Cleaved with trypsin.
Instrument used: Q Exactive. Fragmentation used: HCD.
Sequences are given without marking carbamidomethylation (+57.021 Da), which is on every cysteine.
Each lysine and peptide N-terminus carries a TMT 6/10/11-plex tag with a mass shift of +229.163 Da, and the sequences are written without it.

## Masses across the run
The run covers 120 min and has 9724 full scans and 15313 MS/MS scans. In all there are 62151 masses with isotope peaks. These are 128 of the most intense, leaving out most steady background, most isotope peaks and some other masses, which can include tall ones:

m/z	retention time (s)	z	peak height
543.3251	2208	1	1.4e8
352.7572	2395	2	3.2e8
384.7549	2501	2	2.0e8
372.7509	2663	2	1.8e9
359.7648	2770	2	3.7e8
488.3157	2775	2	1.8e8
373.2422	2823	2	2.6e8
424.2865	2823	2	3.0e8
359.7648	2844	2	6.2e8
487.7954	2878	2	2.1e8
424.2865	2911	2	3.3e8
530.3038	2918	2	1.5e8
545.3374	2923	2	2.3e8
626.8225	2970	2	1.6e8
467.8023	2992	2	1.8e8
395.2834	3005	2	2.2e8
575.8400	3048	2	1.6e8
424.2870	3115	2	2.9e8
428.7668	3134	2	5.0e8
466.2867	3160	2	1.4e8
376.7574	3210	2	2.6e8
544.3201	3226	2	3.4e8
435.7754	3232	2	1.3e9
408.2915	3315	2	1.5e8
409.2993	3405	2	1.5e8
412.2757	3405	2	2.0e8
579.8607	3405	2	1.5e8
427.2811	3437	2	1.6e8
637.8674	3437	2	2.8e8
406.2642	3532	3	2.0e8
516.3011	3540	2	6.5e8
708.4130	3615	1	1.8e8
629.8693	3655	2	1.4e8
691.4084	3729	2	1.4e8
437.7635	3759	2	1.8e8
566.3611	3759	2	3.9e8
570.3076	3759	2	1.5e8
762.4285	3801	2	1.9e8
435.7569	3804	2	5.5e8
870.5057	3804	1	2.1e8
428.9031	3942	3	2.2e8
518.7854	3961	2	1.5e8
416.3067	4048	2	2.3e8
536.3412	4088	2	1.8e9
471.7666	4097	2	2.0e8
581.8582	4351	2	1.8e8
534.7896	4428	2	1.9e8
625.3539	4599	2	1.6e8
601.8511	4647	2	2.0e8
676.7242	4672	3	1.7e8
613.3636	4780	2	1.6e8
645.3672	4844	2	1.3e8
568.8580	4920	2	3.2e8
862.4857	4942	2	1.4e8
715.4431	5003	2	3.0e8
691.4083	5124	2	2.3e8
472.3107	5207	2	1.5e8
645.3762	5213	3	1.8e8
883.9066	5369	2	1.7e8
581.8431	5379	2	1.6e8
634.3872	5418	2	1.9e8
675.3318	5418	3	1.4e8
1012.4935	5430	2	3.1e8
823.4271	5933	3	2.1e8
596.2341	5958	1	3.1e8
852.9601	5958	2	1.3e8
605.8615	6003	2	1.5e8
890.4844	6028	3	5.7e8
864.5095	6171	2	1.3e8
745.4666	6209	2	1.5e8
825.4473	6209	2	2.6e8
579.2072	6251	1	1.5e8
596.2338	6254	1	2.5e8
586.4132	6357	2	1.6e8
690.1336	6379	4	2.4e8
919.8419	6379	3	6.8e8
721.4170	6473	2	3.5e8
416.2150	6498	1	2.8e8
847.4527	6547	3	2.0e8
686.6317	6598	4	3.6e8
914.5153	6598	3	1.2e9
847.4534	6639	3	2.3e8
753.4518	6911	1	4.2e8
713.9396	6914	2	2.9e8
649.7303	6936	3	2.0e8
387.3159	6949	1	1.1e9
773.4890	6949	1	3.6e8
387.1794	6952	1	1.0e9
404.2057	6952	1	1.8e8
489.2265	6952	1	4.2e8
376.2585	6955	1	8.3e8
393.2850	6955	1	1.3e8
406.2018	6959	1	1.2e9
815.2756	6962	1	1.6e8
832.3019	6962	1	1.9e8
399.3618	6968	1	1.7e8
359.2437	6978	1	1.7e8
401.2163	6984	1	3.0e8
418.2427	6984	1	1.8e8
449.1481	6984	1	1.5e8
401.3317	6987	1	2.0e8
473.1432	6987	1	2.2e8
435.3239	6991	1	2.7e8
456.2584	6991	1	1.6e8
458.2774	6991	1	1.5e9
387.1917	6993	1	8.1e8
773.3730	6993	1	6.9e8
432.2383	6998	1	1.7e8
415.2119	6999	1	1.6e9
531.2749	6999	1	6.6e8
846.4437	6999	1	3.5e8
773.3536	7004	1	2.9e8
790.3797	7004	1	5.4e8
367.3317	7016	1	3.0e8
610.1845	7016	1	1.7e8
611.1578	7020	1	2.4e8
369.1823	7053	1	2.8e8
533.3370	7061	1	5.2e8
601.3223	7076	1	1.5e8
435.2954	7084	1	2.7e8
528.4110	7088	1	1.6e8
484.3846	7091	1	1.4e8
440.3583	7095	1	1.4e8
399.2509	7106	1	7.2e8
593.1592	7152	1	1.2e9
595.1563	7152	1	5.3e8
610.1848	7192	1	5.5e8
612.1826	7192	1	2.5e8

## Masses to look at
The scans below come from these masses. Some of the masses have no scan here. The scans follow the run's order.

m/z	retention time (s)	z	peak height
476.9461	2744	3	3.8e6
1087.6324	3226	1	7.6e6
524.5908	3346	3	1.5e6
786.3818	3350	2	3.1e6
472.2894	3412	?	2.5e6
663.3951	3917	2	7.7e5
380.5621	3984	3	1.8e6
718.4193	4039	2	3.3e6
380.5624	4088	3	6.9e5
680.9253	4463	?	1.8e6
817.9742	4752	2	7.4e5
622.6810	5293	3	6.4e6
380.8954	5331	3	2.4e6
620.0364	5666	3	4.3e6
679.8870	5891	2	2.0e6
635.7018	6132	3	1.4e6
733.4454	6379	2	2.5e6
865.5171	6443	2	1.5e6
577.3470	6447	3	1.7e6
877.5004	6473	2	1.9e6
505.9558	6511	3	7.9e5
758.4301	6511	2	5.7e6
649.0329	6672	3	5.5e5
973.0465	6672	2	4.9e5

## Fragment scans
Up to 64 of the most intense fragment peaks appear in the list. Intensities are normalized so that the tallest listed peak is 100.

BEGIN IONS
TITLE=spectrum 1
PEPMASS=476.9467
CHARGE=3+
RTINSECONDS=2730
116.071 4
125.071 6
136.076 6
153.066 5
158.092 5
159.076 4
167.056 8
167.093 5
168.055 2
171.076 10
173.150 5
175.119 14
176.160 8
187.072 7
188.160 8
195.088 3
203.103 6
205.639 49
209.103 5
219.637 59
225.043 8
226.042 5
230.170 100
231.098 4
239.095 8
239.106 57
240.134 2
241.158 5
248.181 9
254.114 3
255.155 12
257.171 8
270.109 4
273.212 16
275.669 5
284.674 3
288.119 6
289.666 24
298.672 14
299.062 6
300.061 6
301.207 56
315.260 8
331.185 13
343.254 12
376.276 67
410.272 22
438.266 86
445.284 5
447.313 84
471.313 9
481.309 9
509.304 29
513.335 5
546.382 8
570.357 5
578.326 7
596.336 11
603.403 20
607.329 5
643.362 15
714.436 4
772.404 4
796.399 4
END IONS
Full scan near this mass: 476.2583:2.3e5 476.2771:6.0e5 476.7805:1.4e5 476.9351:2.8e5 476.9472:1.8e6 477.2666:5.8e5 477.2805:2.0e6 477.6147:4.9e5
Fragment annotation:
* 159.076 = internal-AS
* 187.072 = internal-EG
* 203.103 = internal-TE-CO
* 209.103 = internal-HA
* 219.637 = b2²⁺
* 230.170 = tag ion
* 231.098 = internal-TE
* 255.155 = b3²⁺
* 270.109 = internal-TEG-H2O
* 273.212 = a1
* 288.119 = internal-TEG
* 289.666 = b4-H2O²⁺
* 298.672 = b4²⁺
* 301.207 = b1
* 376.276 = y1
* 410.272 = a2
* 438.266 = b2
* 447.313 = y2
* 481.309 = a3
* 509.304 = b3
* 546.382 = y3
* 578.326 = b4-H2O
* 596.336 = b4
* 603.403 = y4
* 714.436 = y5-H2O
Top candidate: AHASTEGVAK
Confidence: 99%

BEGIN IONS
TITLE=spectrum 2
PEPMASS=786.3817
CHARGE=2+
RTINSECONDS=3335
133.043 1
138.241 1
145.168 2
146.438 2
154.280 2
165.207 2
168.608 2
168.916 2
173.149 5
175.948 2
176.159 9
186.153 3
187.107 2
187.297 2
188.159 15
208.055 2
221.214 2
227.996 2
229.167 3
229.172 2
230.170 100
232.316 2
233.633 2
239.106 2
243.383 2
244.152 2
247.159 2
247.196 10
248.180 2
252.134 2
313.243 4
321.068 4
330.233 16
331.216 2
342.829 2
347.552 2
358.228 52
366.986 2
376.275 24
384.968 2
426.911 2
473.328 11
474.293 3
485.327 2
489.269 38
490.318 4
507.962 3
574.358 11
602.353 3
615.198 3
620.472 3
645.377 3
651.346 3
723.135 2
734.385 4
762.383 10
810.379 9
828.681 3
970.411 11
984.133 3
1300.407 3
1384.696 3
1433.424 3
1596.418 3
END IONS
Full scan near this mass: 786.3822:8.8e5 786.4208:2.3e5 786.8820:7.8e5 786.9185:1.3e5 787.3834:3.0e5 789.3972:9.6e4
Fragment annotation:
* 133.043 = Imm-C(cam)
* 230.170 = tag ion
* 321.068 = internal-CC
* 330.233 = a1
* 358.228 = b1
* 376.275 = y1
* 489.269 = b2
* 490.318 = y2
* 574.358 = a3
* 602.353 = b3
* 734.385 = a4
* 762.383 = b4
* 810.379 = y4
* 970.411 = y5
Top candidate: QMICCCNK
Confidence: 99%

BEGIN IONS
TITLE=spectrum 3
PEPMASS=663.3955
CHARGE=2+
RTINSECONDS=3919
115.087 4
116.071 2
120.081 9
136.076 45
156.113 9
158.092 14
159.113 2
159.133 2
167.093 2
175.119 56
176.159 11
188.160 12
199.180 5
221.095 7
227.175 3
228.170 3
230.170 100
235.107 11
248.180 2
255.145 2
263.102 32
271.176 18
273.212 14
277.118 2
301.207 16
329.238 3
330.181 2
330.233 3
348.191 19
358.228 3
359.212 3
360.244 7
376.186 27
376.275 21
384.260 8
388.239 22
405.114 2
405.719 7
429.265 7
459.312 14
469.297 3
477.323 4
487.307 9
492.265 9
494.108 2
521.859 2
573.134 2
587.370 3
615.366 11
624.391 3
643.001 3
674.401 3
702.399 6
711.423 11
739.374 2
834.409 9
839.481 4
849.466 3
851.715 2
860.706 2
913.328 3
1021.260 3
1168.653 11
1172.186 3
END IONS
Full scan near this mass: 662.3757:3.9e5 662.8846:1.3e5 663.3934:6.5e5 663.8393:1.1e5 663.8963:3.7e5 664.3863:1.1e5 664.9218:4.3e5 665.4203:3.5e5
Fragment annotation:
* 120.081 = Imm-F
* 230.170 = tag ion
* 273.212 = a1
* 301.207 = b1
* 360.244 = a2
* 376.275 = y1
* 388.239 = b2
* 459.312 = a3
* 469.297 = b3-H2O
* 477.323 = y2
* 487.307 = b3
* 587.370 = a4
* 615.366 = b4
* 624.391 = y3
* 674.401 = a5
* 702.399 = b5
* 711.423 = y4
* 839.481 = y5
* 849.466 = b6
Top candidate: ASVQSFTK
Confidence: 99%

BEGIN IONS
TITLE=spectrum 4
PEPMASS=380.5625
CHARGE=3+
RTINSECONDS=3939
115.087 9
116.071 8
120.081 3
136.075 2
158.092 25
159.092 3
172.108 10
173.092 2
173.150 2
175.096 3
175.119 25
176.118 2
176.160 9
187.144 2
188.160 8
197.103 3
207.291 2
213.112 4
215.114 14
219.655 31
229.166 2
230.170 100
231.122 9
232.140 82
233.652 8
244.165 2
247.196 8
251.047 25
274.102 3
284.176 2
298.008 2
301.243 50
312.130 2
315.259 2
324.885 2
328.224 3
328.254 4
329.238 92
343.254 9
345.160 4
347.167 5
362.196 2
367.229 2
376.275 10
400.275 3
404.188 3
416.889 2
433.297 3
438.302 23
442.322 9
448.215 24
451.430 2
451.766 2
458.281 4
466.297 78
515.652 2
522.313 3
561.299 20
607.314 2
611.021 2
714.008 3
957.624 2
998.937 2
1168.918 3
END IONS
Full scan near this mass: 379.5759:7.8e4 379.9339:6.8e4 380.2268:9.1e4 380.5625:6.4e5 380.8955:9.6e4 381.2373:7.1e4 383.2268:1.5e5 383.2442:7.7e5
Fragment annotation:
* 158.092 = y1-NH3
* 175.119 = y1
* 215.114 = y2-NH3
* 230.170 = tag ion
* 232.140 = y2
* 233.652 = b2²⁺
* 274.102 = internal-TDG
* 301.243 = a1
* 328.224 = internal-ILT
* 329.238 = b1
* 347.167 = y3
* 438.302 = a2
* 448.215 = y4
* 466.297 = b2
* 561.299 = y5
Top candidate: VHILTDGR
Confidence: 95%

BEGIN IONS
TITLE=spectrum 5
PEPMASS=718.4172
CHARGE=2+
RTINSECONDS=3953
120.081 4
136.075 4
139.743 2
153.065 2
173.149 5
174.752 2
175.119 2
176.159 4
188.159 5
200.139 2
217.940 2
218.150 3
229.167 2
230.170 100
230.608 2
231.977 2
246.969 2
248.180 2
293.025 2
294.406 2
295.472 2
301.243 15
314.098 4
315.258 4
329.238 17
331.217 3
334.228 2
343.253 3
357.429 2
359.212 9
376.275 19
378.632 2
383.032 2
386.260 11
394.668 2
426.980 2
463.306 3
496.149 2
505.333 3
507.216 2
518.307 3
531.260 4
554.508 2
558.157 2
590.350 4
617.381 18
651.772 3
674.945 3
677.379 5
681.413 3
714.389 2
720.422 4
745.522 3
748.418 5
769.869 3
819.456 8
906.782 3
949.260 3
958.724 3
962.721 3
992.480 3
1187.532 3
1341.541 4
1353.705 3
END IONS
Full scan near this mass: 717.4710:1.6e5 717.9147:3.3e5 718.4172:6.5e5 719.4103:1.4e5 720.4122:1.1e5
Fragment annotation:
* 120.081 = Imm-F
* 230.170 = tag ion
* 301.243 = a1
* 329.238 = b1
* 376.275 = y1
* 386.260 = b2
* 463.306 = y2
* 505.333 = a3
* 590.350 = b4
* 617.381 = y4
* 677.379 = b5
* 720.422 = a6
* 748.418 = b6
* 819.456 = b7
Top candidate: VGFGSAAPGSK
Confidence: 99%

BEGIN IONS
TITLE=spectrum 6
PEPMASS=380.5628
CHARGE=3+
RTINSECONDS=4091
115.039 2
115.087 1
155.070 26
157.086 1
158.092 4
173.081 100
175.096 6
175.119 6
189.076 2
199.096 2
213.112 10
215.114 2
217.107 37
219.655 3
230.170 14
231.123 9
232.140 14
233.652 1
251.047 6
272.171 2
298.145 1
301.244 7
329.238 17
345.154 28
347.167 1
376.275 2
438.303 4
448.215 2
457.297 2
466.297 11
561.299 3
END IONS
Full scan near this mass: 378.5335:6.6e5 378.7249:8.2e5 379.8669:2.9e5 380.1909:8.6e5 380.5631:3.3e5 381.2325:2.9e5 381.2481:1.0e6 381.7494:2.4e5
Same precursor as scan 4, but 3 min later. Shared peaks include that scan's b1, b2, b2²⁺, y1, y2, y3, y4 and y5.
Fragment annotation:
* 158.092 = y1-NH3
* 175.119 = y1
* 215.114 = y2-NH3
* 230.170 = tag ion
* 232.140 = y2
* 233.652 = b2²⁺
* 301.244 = a1
* 329.238 = b1
* 347.167 = y3
* 438.303 = a2
* 448.215 = y4
* 466.297 = b2
* 561.299 = y5
Top candidate: VHILTDGR
Confidence: 98%

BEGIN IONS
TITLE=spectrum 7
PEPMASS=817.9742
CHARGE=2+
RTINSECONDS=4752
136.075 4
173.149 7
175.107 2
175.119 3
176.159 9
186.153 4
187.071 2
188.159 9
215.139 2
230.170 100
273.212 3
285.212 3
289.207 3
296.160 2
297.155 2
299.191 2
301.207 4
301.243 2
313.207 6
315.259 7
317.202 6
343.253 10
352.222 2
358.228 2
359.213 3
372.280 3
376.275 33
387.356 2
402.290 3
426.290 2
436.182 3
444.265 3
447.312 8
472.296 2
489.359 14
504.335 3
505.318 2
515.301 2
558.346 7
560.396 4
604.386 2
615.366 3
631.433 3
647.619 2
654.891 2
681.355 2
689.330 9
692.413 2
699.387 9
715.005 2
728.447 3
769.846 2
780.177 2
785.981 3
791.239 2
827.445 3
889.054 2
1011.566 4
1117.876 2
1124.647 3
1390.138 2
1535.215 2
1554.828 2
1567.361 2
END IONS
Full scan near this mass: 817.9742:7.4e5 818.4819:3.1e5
Fragment annotation: no assignments
Top candidate: not identified

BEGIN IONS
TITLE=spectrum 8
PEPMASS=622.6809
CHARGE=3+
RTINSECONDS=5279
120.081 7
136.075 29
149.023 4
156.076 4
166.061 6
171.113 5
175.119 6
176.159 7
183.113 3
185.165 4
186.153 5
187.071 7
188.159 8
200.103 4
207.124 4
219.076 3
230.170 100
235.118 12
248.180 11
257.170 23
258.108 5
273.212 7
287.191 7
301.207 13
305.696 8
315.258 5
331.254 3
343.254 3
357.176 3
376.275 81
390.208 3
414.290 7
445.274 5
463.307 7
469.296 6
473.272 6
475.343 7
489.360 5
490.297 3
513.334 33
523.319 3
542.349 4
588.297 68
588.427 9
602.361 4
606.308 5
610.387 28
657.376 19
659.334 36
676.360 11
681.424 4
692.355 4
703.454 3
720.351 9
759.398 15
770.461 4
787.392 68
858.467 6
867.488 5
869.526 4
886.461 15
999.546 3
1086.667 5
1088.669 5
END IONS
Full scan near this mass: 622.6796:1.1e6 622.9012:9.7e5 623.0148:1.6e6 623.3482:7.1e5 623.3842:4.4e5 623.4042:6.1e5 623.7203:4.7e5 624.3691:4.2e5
Fragment annotation:
* 171.113 = internal-LG
* 187.071 = internal-DA
* 200.103 = internal-AQ
* 207.124 = internal-PH-CO
* 230.170 = tag ion
* 235.118 = internal-PH
* 257.170 = y2²⁺
* 258.108 = internal-GEA
* 287.191 = b1
* 305.696 = y3²⁺
* 376.275 = y1
* 445.274 = a2
* 473.272 = b2
* 513.334 = y2
* 588.297 = b3
* 610.387 = y3
* 659.334 = b4
* 681.424 = y4
* 759.398 = a5
* 787.392 = b5
* 858.467 = a6
* 867.488 = y6
* 886.461 = b6
* 999.546 = b7
Top candidate: GWDAQVLGEAPHK
Confidence: 99%

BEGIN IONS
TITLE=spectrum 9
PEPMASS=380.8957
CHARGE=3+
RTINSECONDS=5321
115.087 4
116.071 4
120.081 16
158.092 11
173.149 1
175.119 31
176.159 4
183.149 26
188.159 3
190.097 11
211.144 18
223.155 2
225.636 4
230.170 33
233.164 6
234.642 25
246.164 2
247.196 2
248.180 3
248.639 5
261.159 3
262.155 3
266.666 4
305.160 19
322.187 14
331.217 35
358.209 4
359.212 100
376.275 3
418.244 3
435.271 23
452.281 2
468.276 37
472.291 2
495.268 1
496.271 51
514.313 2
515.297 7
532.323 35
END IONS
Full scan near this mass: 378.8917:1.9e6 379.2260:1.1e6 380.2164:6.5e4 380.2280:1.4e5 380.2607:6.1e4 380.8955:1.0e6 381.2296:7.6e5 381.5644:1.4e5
Fragment annotation:
* 120.081 = Imm-F
* 158.092 = y1-NH3
* 175.119 = y1
* 183.149 = internal-IP-CO
* 211.144 = internal-IP
* 230.170 = tag ion
* 233.164 = internal-LF-CO
* 248.639 = b2²⁺
* 261.159 = internal-LF
* 266.666 = y4²⁺
* 305.160 = y2-NH3
* 322.187 = y2
* 331.217 = a1
* 358.209 = internal-PLF
* 359.212 = b1
* 418.244 = y3-NH3
* 435.271 = y3
* 468.276 = a2
* 496.271 = b2
* 514.313 = y4-H2O
* 515.297 = y4-NH3
* 532.323 = y4
Top candidate: EHIPLFR
Confidence: 99%

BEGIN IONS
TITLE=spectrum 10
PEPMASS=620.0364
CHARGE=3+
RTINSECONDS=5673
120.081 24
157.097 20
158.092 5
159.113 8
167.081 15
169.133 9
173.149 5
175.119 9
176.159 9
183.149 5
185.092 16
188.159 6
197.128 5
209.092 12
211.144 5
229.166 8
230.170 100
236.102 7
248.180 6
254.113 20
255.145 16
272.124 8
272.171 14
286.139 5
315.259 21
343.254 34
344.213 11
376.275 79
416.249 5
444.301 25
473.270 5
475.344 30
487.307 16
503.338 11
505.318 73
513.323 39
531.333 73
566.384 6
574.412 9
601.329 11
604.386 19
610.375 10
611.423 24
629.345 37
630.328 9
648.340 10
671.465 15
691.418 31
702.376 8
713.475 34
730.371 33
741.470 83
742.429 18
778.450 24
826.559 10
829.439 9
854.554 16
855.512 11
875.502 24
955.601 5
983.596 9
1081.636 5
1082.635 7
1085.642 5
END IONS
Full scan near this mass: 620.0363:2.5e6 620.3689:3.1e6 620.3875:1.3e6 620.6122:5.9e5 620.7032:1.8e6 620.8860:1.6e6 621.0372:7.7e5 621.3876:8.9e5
Fragment annotation:
* 157.097 = internal-SP-CO
* 167.081 = internal-SP-H2O
* 183.149 = internal-PL-CO
* 185.092 = internal-SP
* 211.144 = internal-PL
* 230.170 = tag ion
* 254.113 = internal-PSS-H2O
* 272.124 = internal-PSS
* 286.139 = internal-TSP
* 315.259 = a1
* 343.254 = b1
* 376.275 = y1
* 444.301 = b2
* 487.307 = y2-H2O
* 503.338 = a3
* 505.318 = y2
* 513.323 = b3-H2O
* 531.333 = b3
* 604.386 = y3
* 610.375 = b4-H2O
* 691.418 = y4
* 713.475 = a5
* 741.470 = b5
* 778.450 = y5
* 826.559 = a6
* 854.554 = b6
* 875.502 = y6
* 955.601 = a7
* 983.596 = b7
Top candidate: ITSPLLEPSSVEK
Confidence: 99%

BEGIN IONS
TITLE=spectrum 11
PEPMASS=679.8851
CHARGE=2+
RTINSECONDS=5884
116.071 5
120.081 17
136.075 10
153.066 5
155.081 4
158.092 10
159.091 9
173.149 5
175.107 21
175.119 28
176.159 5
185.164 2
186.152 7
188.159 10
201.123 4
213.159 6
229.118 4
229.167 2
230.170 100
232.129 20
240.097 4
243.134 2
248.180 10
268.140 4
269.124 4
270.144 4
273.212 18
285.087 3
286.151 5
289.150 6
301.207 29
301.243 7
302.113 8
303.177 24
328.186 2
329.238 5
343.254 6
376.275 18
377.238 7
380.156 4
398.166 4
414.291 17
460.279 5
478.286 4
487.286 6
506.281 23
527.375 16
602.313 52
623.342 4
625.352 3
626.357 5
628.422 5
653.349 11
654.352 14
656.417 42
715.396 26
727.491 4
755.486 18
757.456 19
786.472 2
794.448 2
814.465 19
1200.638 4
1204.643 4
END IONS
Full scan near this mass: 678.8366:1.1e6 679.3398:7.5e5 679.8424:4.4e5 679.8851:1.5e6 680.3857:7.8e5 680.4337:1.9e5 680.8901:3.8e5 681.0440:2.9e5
Fragment annotation:
* 158.092 = y1-NH3
* 159.091 = Imm-W
* 175.119 = y1
* 230.170 = tag ion
* 273.212 = a1
* 286.151 = y2-NH3
* 301.207 = b1
* 303.177 = y2
* 328.186 = internal-DLV
* 487.286 = b2
* 602.313 = b3
* 626.357 = y5-H2O
* 715.396 = b4
* 757.456 = y6
* 786.472 = a5
* 814.465 = b5
Top candidate: AWDLVIEQR
Confidence: 99%

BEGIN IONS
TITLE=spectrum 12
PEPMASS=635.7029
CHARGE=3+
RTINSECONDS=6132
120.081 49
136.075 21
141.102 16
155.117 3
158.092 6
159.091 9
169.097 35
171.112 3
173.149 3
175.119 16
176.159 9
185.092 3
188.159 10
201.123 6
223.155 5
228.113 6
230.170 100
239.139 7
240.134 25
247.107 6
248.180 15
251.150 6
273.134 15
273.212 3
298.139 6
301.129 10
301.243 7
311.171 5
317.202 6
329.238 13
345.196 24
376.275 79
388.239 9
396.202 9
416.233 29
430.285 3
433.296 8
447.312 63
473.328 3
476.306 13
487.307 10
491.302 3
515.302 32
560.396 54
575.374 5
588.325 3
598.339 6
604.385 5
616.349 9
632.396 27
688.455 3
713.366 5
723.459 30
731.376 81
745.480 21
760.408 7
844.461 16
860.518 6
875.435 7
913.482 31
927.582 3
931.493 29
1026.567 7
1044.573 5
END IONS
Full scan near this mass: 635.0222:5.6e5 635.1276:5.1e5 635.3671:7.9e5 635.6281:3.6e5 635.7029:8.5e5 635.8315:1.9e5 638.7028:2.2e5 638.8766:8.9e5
Fragment annotation:
* 136.075 = Imm-Y
* 171.112 = internal-AV
* 201.123 = internal-VT
* 223.155 = internal-LH-CO
* 230.170 = tag ion
* 251.150 = internal-LH
* 273.134 = internal-HY-CO
* 301.129 = internal-HY
* 317.202 = a1
* 345.196 = b1
* 376.275 = y1
* 388.239 = a2
* 416.233 = b2
* 430.285 = y2-NH3
* 447.312 = y2
* 487.307 = y6²⁺
* 515.302 = b3
* 560.396 = y3
* 598.339 = b4-H2O
* 616.349 = b4
* 713.366 = b5-H2O
* 723.459 = y4
* 731.376 = b5
* 844.461 = b6
* 860.518 = y5
* 913.482 = b7-H2O
* 931.493 = b7
* 1026.567 = b8-H2O
* 1044.573 = b8
Top candidate: DAVTDLSLHYLAK isolated at M+1
Confidence: 99%

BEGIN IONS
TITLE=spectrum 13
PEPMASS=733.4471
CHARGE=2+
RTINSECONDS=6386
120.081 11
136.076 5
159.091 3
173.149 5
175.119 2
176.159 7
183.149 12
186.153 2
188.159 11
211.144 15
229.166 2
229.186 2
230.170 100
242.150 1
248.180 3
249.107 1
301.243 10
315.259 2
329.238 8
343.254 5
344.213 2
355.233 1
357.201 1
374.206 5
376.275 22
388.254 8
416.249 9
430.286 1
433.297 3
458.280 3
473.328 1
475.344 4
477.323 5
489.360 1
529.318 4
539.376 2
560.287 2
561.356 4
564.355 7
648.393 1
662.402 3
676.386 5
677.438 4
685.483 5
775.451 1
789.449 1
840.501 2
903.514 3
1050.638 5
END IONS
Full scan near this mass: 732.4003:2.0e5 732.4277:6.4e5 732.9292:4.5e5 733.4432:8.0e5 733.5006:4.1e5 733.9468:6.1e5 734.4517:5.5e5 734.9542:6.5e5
Fragment annotation:
* 136.076 = Imm-Y
* 159.091 = Imm-W
* 230.170 = tag ion
* 374.206 = internal-PLY
* 376.275 = y1
* 388.254 = a1
* 416.249 = b1
* 477.323 = y2
* 564.355 = y3
* 677.438 = y4
* 789.449 = b4
* 840.501 = y5
* 1050.638 = y7
Top candidate: WPLYLSTK
Confidence: 90%

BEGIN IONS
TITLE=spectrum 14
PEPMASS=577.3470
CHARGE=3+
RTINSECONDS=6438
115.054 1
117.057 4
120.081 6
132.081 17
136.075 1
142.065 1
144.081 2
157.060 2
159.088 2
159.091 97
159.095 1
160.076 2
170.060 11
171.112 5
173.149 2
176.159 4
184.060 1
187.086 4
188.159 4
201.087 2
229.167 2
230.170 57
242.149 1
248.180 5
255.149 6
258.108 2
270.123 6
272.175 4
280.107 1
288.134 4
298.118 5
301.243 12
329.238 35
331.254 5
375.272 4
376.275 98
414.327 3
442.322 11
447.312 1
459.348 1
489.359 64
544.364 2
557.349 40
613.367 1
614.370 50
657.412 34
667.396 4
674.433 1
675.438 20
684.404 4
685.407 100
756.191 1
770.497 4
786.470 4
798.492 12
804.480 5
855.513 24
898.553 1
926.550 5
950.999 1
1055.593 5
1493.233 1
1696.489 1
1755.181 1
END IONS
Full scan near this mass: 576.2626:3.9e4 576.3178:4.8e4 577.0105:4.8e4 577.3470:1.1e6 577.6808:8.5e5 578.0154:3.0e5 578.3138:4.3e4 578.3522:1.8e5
Fragment annotation:
* 159.091 = Imm-W
* 171.112 = internal-IG
* 201.087 = internal-AE
* 230.170 = tag ion
* 242.149 = internal-GAI
* 258.108 = internal-GAE
* 301.243 = a1
* 329.238 = b1
* 376.275 = y1
* 414.327 = a2
* 442.322 = b2
* 489.359 = y2
* 557.349 = b3
* 614.370 = b4
* 657.412 = a5
* 667.396 = b5-H2O
* 675.438 = y3
* 685.407 = b5
* 770.497 = a6
* 786.470 = y4-H2O
* 798.492 = b6
* 804.480 = y4
* 855.513 = b7
* 898.553 = a8
* 926.550 = b8
* 1055.593 = b9
Top candidate: VIDGAIGAEWLK
Confidence: 99%

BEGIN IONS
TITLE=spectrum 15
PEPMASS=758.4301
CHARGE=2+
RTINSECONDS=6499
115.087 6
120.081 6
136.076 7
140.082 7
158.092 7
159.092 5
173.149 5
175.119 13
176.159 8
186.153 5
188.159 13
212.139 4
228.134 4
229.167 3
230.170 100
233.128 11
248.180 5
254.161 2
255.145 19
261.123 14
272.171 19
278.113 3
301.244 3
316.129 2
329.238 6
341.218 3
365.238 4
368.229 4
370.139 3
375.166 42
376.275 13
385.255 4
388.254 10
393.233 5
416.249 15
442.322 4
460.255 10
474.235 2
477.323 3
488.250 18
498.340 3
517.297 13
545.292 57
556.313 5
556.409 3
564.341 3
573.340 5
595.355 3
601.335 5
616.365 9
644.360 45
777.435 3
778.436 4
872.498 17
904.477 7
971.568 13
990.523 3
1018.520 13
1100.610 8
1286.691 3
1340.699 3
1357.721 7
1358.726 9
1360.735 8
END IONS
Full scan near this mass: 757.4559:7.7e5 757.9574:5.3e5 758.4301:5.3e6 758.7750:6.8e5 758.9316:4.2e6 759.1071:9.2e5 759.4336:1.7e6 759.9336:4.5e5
Fragment annotation:
* 136.076 = Imm-Y
* 158.092 = y1-NH3
* 159.092 = Imm-W
* 175.119 = y1
* 228.134 = internal-NL
* 230.170 = tag ion
* 233.128 = internal-PY-CO
* 254.161 = y2-H2O
* 255.145 = y2-NH3
* 261.123 = internal-PY
* 272.171 = y2
* 278.113 = internal-YN
* 341.218 = internal-NLL
* 368.229 = y3-NH3
* 375.166 = internal-PYN
* 385.255 = y3
* 388.254 = a1
* 416.249 = b1
* 474.235 = internal-VPYN
* 488.250 = internal-PYNL
* 498.340 = y4
* 517.297 = a2
* 545.292 = b2
* 595.355 = y5-NH3
* 601.335 = internal-PYNLL
* 616.365 = a3
* 644.360 = b3
* 872.498 = y7
* 904.477 = b5
* 971.568 = y8
* 990.523 = a6
* 1018.520 = b6
* 1100.610 = y9
Top candidate: WEVPYNLLPR
Confidence: 99%

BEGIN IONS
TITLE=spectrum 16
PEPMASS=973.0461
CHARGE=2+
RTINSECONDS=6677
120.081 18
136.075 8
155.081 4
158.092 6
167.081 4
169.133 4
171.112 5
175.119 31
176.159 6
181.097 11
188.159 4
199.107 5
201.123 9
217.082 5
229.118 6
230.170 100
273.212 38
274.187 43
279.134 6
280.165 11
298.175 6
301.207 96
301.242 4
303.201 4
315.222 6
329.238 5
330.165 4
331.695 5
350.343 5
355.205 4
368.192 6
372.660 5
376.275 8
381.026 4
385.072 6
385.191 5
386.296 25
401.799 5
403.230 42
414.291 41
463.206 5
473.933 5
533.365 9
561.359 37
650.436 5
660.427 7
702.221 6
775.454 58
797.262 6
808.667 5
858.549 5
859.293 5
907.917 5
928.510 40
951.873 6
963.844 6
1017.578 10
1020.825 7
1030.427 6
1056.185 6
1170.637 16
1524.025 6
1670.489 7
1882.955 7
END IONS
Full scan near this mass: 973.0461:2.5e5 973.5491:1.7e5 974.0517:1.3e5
Fragment annotation:
* 120.081 = Imm-F
* 158.092 = y1-NH3
* 171.112 = internal-PT-CO
* 175.119 = y1
* 181.097 = internal-PT-H2O
* 199.107 = internal-PT
* 201.123 = internal-TV
* 229.118 = internal-LD
* 230.170 = tag ion
* 273.212 = a1
* 274.187 = y2
* 280.165 = internal-PTV-H2O
* 298.175 = internal-PTV
* 301.207 = b1
* 403.230 = y3
* 660.427 = b4
* 775.454 = b5
* 928.510 = y8
* 1017.578 = b7
* 1170.637 = y10
Top candidate: AVFLDLEPTVIDEVR
Confidence: 99%

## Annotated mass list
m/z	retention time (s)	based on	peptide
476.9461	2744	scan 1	AHASTEGVAK
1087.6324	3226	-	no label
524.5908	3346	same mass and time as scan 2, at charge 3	QMICCCNK
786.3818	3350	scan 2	QMICCCNK
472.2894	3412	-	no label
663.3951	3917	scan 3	ASVQSFTK
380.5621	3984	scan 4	VHILTDGR
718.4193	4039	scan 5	VGFGSAAPGSK
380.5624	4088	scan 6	VHILTDGR
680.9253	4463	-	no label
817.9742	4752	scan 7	no label
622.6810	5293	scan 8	GWDAQVLGEAPHK
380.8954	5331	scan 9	EHIPLFR
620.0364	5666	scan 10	ITSPLLEPSSVEK
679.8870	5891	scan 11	AWDLVIEQR
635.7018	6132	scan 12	DAVTDLSLHYLAK isolated at M+1
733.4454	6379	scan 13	WPLYLSTK
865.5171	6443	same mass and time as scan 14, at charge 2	VIDGAIGAEWLK
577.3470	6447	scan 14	VIDGAIGAEWLK
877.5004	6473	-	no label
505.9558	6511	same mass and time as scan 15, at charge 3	WEVPYNLLPR
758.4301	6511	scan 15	WEVPYNLLPR
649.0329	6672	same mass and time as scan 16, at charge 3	AVFLDLEPTVIDEVR
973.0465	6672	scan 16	AVFLDLEPTVIDEVR